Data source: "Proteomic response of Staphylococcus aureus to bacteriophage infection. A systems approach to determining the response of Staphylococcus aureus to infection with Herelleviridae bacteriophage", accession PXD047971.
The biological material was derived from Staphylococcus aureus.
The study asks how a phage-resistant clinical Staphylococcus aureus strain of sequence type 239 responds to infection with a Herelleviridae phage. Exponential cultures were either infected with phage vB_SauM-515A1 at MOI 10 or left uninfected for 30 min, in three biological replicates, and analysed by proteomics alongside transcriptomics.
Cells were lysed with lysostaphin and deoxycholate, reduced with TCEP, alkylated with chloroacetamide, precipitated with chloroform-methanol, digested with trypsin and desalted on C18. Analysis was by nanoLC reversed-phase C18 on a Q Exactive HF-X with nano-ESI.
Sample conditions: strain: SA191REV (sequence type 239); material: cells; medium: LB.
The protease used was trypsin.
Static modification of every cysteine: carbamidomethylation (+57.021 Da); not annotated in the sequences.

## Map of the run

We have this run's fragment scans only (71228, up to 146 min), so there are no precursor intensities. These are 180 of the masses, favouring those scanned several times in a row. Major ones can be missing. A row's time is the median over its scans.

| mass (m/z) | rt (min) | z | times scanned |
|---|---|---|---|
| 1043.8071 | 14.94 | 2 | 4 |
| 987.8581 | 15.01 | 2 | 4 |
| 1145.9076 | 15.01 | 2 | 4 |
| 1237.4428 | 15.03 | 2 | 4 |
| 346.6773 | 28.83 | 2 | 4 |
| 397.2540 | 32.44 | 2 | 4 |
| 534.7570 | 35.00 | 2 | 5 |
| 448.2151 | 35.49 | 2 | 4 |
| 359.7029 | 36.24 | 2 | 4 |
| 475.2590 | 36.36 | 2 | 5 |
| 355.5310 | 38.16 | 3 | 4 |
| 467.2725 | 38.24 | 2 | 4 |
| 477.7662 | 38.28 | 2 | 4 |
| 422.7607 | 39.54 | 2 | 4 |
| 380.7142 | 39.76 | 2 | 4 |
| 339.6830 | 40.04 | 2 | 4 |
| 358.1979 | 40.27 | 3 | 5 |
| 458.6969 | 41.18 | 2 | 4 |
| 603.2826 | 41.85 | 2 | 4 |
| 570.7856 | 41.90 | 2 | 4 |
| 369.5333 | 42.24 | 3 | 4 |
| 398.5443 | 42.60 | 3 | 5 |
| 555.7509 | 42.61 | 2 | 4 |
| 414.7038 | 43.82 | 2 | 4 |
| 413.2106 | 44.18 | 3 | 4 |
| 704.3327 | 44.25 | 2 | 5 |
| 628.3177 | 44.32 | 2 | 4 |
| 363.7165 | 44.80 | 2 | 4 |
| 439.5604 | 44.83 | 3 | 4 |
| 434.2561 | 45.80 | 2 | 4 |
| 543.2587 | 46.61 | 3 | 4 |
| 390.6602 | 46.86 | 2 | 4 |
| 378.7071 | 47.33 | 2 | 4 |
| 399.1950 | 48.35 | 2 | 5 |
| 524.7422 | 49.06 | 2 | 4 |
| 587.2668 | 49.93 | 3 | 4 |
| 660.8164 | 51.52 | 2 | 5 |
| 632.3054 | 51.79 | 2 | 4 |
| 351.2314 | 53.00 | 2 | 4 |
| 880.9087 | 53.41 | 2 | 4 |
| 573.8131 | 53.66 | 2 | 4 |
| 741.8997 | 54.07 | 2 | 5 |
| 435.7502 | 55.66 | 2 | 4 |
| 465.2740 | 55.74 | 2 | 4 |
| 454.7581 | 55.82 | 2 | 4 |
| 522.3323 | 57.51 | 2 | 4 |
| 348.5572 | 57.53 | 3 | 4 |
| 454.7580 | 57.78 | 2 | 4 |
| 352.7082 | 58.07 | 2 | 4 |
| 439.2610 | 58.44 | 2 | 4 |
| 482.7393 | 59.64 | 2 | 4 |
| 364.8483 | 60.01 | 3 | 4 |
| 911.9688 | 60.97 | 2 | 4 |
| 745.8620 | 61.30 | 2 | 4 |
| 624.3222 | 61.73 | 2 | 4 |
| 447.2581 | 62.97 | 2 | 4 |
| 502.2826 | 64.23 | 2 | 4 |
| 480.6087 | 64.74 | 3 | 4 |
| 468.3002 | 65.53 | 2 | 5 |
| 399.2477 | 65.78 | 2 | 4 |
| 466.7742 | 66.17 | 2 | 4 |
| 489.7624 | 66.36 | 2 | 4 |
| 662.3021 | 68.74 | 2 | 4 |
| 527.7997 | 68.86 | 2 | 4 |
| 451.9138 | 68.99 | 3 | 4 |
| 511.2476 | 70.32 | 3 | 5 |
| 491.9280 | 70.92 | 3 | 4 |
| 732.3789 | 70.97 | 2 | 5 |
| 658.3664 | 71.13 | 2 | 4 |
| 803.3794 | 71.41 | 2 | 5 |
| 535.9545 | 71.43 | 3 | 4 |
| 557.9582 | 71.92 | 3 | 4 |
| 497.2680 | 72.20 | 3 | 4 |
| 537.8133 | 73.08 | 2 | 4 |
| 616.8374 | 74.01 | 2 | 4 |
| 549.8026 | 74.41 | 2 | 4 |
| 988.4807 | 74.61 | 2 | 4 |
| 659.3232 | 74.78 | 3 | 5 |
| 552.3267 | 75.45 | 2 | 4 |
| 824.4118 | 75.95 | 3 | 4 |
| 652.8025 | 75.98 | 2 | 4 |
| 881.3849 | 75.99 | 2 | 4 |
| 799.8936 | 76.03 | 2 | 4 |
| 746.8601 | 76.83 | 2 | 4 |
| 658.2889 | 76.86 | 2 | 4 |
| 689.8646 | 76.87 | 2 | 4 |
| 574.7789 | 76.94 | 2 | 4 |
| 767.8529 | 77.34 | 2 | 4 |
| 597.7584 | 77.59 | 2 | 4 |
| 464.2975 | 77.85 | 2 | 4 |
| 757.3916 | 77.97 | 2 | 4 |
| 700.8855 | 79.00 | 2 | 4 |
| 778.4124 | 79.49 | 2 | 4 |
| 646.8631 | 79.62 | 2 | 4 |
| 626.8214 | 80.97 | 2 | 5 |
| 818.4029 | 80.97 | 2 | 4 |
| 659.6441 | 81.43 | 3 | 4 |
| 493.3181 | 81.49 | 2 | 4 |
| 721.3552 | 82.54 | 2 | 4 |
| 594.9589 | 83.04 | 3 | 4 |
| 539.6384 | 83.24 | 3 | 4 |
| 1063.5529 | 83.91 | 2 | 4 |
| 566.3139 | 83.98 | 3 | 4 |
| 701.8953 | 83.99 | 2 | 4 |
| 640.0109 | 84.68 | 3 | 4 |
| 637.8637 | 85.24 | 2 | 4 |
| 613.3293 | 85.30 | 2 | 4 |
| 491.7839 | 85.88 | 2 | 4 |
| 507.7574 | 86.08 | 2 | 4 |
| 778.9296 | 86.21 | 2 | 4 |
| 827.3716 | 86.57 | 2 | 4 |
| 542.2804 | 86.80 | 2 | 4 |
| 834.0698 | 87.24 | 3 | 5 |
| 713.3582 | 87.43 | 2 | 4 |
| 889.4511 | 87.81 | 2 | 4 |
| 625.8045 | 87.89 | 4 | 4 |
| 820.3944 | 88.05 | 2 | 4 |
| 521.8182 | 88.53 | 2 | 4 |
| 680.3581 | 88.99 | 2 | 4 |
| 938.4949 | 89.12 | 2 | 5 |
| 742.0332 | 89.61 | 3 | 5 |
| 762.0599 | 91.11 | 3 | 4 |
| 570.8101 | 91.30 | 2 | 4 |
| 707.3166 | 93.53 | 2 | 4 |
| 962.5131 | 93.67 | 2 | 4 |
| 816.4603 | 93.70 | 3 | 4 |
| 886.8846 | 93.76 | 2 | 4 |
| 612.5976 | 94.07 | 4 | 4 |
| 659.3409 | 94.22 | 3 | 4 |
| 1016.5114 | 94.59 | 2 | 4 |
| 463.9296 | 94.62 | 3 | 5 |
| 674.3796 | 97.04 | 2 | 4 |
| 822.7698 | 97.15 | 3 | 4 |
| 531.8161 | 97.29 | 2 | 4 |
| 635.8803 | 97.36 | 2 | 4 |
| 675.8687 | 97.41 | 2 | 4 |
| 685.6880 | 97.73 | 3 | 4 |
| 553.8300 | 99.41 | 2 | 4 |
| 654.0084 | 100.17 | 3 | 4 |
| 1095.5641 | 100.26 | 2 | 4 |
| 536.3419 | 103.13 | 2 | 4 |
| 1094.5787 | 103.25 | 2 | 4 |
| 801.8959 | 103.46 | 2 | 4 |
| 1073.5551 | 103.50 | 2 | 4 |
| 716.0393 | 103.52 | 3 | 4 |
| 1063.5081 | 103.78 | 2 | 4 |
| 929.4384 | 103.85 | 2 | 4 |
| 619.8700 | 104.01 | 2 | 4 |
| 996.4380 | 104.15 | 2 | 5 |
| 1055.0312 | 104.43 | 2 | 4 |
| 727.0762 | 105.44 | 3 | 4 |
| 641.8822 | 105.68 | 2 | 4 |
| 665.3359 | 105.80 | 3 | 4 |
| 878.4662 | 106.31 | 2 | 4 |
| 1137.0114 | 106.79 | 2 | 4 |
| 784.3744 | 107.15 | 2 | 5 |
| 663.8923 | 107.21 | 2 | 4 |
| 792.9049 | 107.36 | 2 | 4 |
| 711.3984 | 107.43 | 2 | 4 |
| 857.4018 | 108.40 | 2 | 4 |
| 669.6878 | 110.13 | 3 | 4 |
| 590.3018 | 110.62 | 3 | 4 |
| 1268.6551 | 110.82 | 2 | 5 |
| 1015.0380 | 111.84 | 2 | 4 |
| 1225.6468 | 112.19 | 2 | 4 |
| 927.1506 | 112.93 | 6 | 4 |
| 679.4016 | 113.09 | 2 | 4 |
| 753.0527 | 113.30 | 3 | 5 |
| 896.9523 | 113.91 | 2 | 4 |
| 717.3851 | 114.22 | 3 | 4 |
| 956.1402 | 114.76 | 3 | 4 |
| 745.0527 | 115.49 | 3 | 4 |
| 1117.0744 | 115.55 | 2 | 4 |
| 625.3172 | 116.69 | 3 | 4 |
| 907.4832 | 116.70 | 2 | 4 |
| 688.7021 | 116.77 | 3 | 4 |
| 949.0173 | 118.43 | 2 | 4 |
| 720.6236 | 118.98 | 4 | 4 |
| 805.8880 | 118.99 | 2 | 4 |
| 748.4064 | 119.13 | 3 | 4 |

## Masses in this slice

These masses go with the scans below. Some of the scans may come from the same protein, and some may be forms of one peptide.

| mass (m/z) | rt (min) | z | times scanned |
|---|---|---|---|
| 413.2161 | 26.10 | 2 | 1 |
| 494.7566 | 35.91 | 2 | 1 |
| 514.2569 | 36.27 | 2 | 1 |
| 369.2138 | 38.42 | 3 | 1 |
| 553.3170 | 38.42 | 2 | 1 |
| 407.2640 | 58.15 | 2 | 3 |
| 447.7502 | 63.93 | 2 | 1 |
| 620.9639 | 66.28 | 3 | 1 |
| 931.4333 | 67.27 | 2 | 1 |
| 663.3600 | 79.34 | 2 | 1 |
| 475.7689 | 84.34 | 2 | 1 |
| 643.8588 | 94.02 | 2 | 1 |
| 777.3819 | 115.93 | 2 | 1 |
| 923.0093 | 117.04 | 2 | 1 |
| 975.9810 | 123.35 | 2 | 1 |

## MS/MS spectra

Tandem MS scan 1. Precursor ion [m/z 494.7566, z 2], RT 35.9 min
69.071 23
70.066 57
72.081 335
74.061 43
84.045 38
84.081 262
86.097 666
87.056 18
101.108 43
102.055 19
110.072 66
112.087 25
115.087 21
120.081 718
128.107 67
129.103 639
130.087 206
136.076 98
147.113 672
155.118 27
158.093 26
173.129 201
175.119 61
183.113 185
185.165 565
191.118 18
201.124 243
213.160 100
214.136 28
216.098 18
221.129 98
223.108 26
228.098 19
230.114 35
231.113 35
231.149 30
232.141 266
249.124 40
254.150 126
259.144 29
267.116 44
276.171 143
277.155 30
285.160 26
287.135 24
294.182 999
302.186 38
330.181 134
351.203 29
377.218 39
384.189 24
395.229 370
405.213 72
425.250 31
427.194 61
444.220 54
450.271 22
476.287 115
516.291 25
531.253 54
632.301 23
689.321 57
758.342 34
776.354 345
Annotation: y1 = 175.119 | y2 = 232.141 | y4 = 444.220 | y5 = 531.253 | y6 = 632.301 | y7 = 689.321 | y8 = 776.354 | b2 = 213.160 | y1-NH3 = 158.093 | y4-NH3 = 427.194 | y8-H2O = 758.342 | a2 = 185.165 | imm. P = 70.066 | imm. V = 72.081 | imm. T = 74.061 | imm. L/I = 86.097 | imm. R-NH3 = 112.087
Ranked matches:
- VISGTSPDGR - 99%
Protein: CTP synthase (pyrG, P65923)

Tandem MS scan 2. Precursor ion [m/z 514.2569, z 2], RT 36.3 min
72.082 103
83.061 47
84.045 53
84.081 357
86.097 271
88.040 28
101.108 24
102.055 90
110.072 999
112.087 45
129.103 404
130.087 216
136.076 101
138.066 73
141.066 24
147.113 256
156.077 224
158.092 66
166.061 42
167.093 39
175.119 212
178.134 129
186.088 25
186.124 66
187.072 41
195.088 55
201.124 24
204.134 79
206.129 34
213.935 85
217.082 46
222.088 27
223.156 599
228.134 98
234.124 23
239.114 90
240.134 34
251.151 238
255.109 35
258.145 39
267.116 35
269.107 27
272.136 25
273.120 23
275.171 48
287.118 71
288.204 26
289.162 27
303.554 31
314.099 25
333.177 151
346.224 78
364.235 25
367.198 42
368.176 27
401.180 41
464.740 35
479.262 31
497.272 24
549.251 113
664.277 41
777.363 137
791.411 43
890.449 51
Annotation: y1 = 147.113 | y3 = 333.177 | y5 = 549.251 | y6 = 664.277 | y7 = 777.363 | y8 = 890.449 | b2 = 251.151 | b3 = 364.235 | b4 = 479.262 | b4++ = 240.134 | y1-H2O = 129.103 | y1-NH3 = 130.087 | y2-H2O = 258.145 | b3-H2O = 346.224 | a2 = 223.156 | internal EG = 187.072 | internal SE = 217.082 | imm. E-H2O = 84.045 | imm. K-NH3 = 84.081 | imm. L/I = 86.097 | imm. D = 88.040 | imm. K = 101.108 | imm. E = 102.055 | imm. H = 110.072
Ranked matches:
- HILDSEGEK - 99%
Protein: Abortive phage resistance protein (ACR79_14200, Q84BP3)

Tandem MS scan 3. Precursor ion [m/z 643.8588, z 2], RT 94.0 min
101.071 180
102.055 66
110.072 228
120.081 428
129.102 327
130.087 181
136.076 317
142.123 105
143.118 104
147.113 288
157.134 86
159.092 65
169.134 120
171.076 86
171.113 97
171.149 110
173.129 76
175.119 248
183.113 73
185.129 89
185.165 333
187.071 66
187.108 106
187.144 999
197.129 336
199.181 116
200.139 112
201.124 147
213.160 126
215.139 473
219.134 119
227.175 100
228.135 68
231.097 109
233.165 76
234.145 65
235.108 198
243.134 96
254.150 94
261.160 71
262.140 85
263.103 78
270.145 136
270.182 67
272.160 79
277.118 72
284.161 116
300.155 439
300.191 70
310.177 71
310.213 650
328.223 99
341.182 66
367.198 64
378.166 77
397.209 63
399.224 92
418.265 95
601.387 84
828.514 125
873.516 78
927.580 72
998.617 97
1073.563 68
Annotation: y1 = 147.113 | y2 = 310.177 | y3 = 397.209 | b2 = 215.139 | y1-H2O = 129.102 | y1-NH3 = 130.087 | b2-H2O = 197.129 | a2 = 187.144 | internal LAS-H2O = 254.150 | internal LAS = 272.160 | internal TEF = 378.166 | imm. E = 102.055 | imm. F = 120.081 | imm. Y = 136.076
Ranked matches:
- TITEFLLASYK picked at isotope +1 - 50%
Protein: Abortive phage resistance protein (ACR79_14200, Q84BP3), if the peptide is right

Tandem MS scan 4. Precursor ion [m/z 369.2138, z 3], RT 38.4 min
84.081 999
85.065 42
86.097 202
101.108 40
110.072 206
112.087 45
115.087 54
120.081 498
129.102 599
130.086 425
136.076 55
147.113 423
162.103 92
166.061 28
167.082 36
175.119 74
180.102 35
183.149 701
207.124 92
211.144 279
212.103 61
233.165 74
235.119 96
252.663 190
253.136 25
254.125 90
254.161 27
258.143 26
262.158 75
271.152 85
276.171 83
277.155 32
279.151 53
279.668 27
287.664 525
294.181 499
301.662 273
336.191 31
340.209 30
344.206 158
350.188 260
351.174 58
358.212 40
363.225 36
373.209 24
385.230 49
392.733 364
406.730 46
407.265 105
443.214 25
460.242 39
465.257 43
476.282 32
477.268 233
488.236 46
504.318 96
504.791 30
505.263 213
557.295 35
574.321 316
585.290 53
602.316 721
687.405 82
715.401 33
Annotation: y1 = 147.113 | y2 = 294.181 | y3 = 407.265 | y4 = 504.318 | y4++ = 252.663 | y8++ = 504.791 | b2 = 212.103 | b4 = 465.257 | b5 = 602.316 | b5++ = 301.662 | b6++ = 350.188 | b7++ = 406.730 | y1-H2O = 129.102 | y1-NH3 = 130.086 | y2-H2O = 276.171 | y2-NH3 = 277.155 | b3-NH3 = 351.174 | b5-NH3 = 585.290 | a3 = 340.209 | a5 = 574.321 | internal PI-CO = 183.149 | internal PH-CO = 207.124 | internal PI = 211.144 | internal PH = 235.119 | internal RP = 254.161 | internal NR = 271.152 | internal PIF = 358.212 | internal NRPH = 505.263 | imm. K-NH3 = 84.081 | imm. L/I = 86.097 | imm. K = 101.108 | imm. H = 110.072 | imm. R-NH3 = 112.087 | imm. F = 120.081
Ranked matches:
- PNRPHPIFK - 99%
Protein: CTP synthase (pyrG, P65923)

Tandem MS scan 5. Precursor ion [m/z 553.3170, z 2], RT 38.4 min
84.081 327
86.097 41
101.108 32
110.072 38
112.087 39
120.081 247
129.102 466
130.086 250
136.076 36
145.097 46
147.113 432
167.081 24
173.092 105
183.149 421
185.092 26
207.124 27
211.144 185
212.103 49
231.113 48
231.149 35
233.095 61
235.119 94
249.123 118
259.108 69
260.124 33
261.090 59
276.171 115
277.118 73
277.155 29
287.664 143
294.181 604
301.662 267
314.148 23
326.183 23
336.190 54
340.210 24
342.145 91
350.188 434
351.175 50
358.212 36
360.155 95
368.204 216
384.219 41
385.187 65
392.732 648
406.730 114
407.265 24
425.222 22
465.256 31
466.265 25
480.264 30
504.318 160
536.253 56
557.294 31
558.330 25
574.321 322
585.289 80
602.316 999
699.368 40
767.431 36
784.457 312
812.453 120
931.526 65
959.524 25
The same neutral mass as scan 4, in a different charge state and at about the same time. The peaks in common include that scan's b5, b5++, b6++, b7++, y1, y2, y3 and y4.
Annotation: y1 = 147.113 | y2 = 294.181 | y3 = 407.265 | y4 = 504.318 | b2 = 212.103 | b3 = 368.204 | b4 = 465.256 | b5 = 602.316 | b5++ = 301.662 | b6 = 699.368 | b6++ = 350.188 | b7 = 812.453 | b7++ = 406.730 | b8 = 959.524 | b8++ = 480.264 | y1-H2O = 129.102 | y1-NH3 = 130.086 | y2-H2O = 276.171 | y2-NH3 = 277.155 | b3-NH3 = 351.175 | b5-NH3 = 585.289 | a3 = 340.210 | a5 = 574.321 | a7 = 784.457 | a8 = 931.526 | internal PI-CO = 183.149 | internal PH-CO = 207.124 | internal PI = 211.144 | internal PH = 235.119 | internal PIF = 358.212 | imm. K-NH3 = 84.081 | imm. L/I = 86.097 | imm. K = 101.108 | imm. H = 110.072 | imm. R-NH3 = 112.087 | imm. F = 120.081
Ranked matches:
- PNRPHPIFK - 99%
Protein: CTP synthase (pyrG, P65923)

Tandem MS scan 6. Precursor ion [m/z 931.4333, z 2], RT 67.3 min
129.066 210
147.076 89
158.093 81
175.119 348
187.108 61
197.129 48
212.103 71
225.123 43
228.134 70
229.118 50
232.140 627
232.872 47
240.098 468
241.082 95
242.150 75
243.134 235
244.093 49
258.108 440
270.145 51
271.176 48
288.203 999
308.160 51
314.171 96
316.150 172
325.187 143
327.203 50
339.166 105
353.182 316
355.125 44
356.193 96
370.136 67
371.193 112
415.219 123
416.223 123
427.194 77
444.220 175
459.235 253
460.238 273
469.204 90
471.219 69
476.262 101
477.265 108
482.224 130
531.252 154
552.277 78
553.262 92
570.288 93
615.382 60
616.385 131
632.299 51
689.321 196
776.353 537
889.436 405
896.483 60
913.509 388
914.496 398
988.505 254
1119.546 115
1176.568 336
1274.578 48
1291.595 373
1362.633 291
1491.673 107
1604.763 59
Compared with scan 1, this peptide measures about 873.35 Da heavier. Recurring here: scan 1's y1, y2, y4, y5, y6, y7 and y8.
Annotation: y1 = 175.119 | y2 = 232.140 | y4 = 444.220 | y5 = 531.252 | y6 = 632.299 | y7 = 689.321 | y8 = 776.353 | y9 = 889.436 | y10 = 988.505 | y11 = 1119.546 | y12 = 1176.568 | y13 = 1291.595 | y14 = 1362.633 | y15 = 1491.673 | y16 = 1604.763 | b2 = 258.108 | b3 = 371.193 | y1-NH3 = 158.093 | y4-NH3 = 427.194 | y13-NH3 = 1274.578 | b2-H2O = 240.098 | b2-NH3 = 241.082 | b3-H2O = 353.182 | b4-H2O = 482.224 | b5-H2O = 553.262 | internal LE-H2O = 225.123 | internal QL = 242.150 | internal LE = 243.134 | internal AN(deam)G = 244.093 | internal LEA = 314.171
Ranked matches:
- EQLEAN(deam)GMVISGTSPDGR - 99%
Protein: CTP synthase (pyrG, P65923)

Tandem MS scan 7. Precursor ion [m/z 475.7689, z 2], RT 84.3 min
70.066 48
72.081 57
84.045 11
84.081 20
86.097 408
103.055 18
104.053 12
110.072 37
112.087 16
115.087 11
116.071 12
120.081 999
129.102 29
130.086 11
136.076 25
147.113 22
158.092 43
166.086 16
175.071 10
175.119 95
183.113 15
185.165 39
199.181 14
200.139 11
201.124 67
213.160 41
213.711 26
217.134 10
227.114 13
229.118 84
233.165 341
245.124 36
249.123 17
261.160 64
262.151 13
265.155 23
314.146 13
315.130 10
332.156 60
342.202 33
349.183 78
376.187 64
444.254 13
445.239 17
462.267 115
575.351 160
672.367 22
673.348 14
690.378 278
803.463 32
Annotation: y1 = 175.119 | y2 = 262.151 | y3 = 349.183 | y4 = 462.267 | y5 = 575.351 | y6 = 690.378 | y7 = 803.463 | b2 = 261.160 | b3 = 376.187 | y1-NH3 = 158.092 | y2-NH3 = 245.124 | y3-NH3 = 332.156 | y4-H2O = 444.254 | y4-NH3 = 445.239 | y6-H2O = 672.367 | y6-NH3 = 673.348 | a2 = 233.165 | internal SS = 175.071 | internal LS-H2O = 183.113 | internal LS = 201.124 | internal LD = 229.118 | internal LDL = 342.202 | imm. L/I = 86.097 | imm. R-NH3 = 112.087 | imm. F = 120.081
Ranked matches:
- FLDLLSSR - 99%
Protein: Abortive phage resistance protein (ACR79_14200, Q84BP3)

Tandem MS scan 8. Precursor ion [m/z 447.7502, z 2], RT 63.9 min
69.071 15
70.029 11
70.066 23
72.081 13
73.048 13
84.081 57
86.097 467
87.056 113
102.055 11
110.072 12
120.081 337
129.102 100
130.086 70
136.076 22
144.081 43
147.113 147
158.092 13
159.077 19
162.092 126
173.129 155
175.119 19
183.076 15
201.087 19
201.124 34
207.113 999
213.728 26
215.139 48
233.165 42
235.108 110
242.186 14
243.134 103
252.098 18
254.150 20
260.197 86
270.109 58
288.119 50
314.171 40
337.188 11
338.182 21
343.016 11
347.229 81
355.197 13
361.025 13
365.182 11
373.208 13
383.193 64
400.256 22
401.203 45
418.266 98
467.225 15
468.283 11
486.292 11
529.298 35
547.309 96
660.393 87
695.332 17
Annotation: y1 = 147.113 | y2 = 260.197 | y3 = 347.229 | y4 = 418.266 | y5 = 547.309 | y6 = 660.393 | b2 = 235.108 | y1-H2O = 129.102 | y1-NH3 = 130.086 | y2-H2O = 242.186 | y4-H2O = 400.256 | y4-NH3++ = 201.124 | y5-H2O = 529.298 | a2 = 207.113 | internal AS = 159.077 | internal EA-H2O = 183.076 | internal EA = 201.087 | internal IE-CO = 215.139 | internal IE = 243.134 | internal EAS-H2O = 270.109 | internal EAS = 288.119 | internal IEA = 314.171 | internal IEAS = 401.203 | imm. K-NH3 = 84.081 | imm. L/I = 86.097 | imm. E = 102.055 | imm. F = 120.081
Ranked matches:
- SFIEASLK - 99%
Protein: CTP synthase (pyrG, P65923)

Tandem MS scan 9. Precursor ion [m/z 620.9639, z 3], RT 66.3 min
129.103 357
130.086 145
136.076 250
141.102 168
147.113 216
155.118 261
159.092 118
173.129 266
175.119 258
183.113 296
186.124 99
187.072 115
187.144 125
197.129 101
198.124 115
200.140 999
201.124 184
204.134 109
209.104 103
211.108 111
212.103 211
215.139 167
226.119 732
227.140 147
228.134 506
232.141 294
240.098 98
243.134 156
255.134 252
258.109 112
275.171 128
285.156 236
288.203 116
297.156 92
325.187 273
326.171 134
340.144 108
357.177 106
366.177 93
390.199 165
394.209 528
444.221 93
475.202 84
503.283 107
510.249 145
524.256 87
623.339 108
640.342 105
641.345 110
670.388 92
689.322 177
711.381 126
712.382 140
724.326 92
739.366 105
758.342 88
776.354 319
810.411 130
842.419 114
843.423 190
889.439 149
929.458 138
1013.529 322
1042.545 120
Relative to scan 6, this peptide measures about 0.98 Da lighter. Shared peaks include that scan's b2, y1, y2, y4, y7, y8 and y9.
Annotation: y1 = 175.119 | y2 = 232.141 | y4 = 444.221 | y7 = 689.322 | y8 = 776.354 | y9 = 889.439 | b2 = 258.109 | y8-H2O = 758.342 | b2-H2O = 240.098 | b7-H2O = 724.326
Ranked matches:
- EQLEANGMVISGTSPDGR - 90%
Protein: CTP synthase (pyrG, P65923)

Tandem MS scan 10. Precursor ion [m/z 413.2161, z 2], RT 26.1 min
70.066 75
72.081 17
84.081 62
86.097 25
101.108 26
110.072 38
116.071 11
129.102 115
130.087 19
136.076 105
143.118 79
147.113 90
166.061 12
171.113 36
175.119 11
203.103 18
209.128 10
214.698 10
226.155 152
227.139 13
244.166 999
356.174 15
Annotation: none
Ranked matches: unassigned

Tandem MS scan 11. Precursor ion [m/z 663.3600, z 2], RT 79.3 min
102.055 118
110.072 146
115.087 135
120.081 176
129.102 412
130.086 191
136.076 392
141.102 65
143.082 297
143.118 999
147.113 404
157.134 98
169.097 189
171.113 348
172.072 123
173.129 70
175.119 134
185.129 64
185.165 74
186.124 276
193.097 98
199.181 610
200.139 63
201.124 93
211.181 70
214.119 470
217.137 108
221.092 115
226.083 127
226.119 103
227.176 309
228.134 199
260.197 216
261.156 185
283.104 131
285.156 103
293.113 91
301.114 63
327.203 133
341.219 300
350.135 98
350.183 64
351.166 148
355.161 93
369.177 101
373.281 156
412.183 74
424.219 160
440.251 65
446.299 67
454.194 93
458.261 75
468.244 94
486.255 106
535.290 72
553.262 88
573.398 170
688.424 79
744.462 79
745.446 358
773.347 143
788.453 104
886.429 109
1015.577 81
Annotation: y1 = 147.113 | y2 = 261.156 | y3 = 424.219 | y4 = 553.262 | y6 = 773.347 | y7 = 886.429 | b2 = 227.176 | b3 = 341.219 | y1-H2O = 129.102 | y1-NH3 = 130.086 | a2 = 199.181 | internal INV = 327.203 | internal GYE = 350.135 | imm. E = 102.055 | imm. Y = 136.076
Ranked matches:
- IINVLGYEYNK - 99%
Protein: Abortive phage resistance protein (ACR79_14200, Q84BP3)

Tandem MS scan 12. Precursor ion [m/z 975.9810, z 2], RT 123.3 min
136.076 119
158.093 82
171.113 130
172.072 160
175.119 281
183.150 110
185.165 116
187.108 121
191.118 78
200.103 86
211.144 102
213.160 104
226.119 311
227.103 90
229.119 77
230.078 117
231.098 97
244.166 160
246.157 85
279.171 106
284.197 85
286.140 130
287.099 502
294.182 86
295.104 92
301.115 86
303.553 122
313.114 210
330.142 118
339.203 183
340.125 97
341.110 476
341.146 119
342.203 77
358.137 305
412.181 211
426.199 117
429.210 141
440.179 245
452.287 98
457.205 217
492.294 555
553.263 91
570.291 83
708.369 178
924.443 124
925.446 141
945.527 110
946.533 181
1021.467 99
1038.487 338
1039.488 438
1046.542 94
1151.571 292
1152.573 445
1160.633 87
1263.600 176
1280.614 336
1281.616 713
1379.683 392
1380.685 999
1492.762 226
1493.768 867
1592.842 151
Annotation: none
Ranked matches: not identified

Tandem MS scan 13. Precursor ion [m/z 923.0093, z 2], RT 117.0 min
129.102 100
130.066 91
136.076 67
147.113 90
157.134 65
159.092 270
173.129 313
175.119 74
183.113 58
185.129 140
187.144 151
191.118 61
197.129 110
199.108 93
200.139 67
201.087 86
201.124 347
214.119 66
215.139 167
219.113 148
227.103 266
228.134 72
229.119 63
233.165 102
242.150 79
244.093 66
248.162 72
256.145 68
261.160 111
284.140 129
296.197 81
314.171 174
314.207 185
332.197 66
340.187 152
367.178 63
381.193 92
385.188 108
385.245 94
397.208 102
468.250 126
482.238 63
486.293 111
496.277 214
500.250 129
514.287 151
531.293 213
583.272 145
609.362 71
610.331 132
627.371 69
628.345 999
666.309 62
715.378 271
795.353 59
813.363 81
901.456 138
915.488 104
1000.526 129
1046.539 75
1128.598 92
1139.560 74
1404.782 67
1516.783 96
Annotation: y1 = 175.119 | y8 = 915.488 | y10 = 1128.598 | y13++ = 715.378 | y14 = 1516.783 | b2 = 215.139 | y4-H2O = 500.250 | b2-H2O = 197.129 | a2 = 187.144
Ranked matches:
- TILSGMINVINGLDEVR picked at isotope +1 - 75%
- LSIEAASNVIKESAKER - 5%
The fragments do not clearly separate these candidates.
Protein: Abortive phage resistance protein (ACR79_14200, Q84BP3), if the peptide is right

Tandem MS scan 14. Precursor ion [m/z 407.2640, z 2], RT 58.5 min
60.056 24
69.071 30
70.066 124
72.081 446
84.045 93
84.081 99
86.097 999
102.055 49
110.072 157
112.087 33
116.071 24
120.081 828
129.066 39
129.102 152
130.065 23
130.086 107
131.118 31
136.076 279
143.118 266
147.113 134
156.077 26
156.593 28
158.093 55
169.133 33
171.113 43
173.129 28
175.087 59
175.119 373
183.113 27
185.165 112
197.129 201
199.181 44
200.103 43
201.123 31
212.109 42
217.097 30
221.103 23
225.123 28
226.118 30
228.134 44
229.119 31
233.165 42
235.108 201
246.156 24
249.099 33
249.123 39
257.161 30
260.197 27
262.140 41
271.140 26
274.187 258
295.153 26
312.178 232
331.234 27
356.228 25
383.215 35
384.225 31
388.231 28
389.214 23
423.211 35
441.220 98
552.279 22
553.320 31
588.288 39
Annotation: none
Ranked matches: not identified

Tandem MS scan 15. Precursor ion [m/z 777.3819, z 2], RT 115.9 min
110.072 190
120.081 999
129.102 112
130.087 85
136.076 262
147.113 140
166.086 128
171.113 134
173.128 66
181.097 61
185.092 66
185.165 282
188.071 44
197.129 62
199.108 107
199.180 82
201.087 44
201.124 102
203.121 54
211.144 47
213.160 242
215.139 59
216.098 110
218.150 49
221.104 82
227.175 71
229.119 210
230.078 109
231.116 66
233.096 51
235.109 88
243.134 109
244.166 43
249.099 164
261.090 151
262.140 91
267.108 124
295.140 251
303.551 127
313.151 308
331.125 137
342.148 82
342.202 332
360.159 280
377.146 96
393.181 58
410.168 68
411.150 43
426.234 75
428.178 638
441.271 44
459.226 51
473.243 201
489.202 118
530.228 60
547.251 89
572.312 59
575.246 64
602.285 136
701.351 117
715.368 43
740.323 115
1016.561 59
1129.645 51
Annotation: y1 = 166.086 | y2 = 313.151 | y3 = 428.178 | y6 = 740.323 | b2 = 213.160 | b3 = 342.202 | b4 = 473.243 | b5 = 572.312 | b6 = 701.351 | y3-H2O = 410.168 | a2 = 185.165 | internal PT-CO = 171.113 | internal PT-H2O = 181.097 | internal PT = 199.108 | internal VE-CO = 201.124 | internal MV-CO = 203.121 | internal IP = 211.144 | internal EI-CO = 215.139 | internal TN = 216.098 | internal VE = 229.119 | internal ND = 230.078 | internal MV = 231.116 | internal EM-CO = 233.096 | internal EI = 243.134 | internal EM = 261.090 | internal TND = 331.125 | internal VEM-H2O = 342.148 | internal VEM = 360.159 | internal NDF = 377.146 | internal IPTN = 426.234 | internal VEMV = 459.226 | internal EMVE = 489.202 | internal PTNDF = 575.246 | imm. F = 120.081
Ranked matches:
- LVEMVEIPTNDFF - 99%
Protein: CTP synthase (pyrG, P65923)

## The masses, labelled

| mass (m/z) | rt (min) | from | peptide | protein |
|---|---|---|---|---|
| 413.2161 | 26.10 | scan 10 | unassigned | - |
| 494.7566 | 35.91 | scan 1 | VISGTSPDGR | pyrG |
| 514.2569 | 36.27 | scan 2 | HILDSEGEK | Abortive phage resistance protein (Q84BP3) |
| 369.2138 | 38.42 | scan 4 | PNRPHPIFK | pyrG |
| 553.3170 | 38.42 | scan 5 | PNRPHPIFK | pyrG |
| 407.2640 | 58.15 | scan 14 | unassigned | - |
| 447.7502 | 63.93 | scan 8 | SFIEASLK | pyrG |
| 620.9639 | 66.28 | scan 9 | EQLEANGMVISGTSPDGR | pyrG |
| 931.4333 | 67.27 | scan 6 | EQLEAN(deam)GMVISGTSPDGR | pyrG |
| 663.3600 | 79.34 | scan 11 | IINVLGYEYNK | Abortive phage resistance protein (Q84BP3) |
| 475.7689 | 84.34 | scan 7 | FLDLLSSR | Abortive phage resistance protein (Q84BP3) |
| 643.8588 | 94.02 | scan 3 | TITEFLLASYK picked at isotope +1 (only a guess) | Abortive phage resistance protein (Q84BP3), if the peptide is right |
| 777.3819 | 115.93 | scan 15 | LVEMVEIPTNDFF | pyrG |
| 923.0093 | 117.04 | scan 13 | TILSGMINVINGLDEVR picked at isotope +1 (uncertain) | Abortive phage resistance protein (Q84BP3), if the peptide is right |
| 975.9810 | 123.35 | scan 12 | unassigned | - |

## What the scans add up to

- Scans 1, 4, 5, 6, 8, 9 and 15: 5 peptides of CTP synthase (pyrG, P65923). These scans cover residues 472-502 and 515-531 of its 536 residues.
- Scans 2, 7 and 11: 3 peptides of Abortive phage resistance protein (ACR79_14200, Q84BP3). These scans cover residues 10-17, 98-108 and 169-177 of its 266 residues. Scans 3 and 13 may belong here too.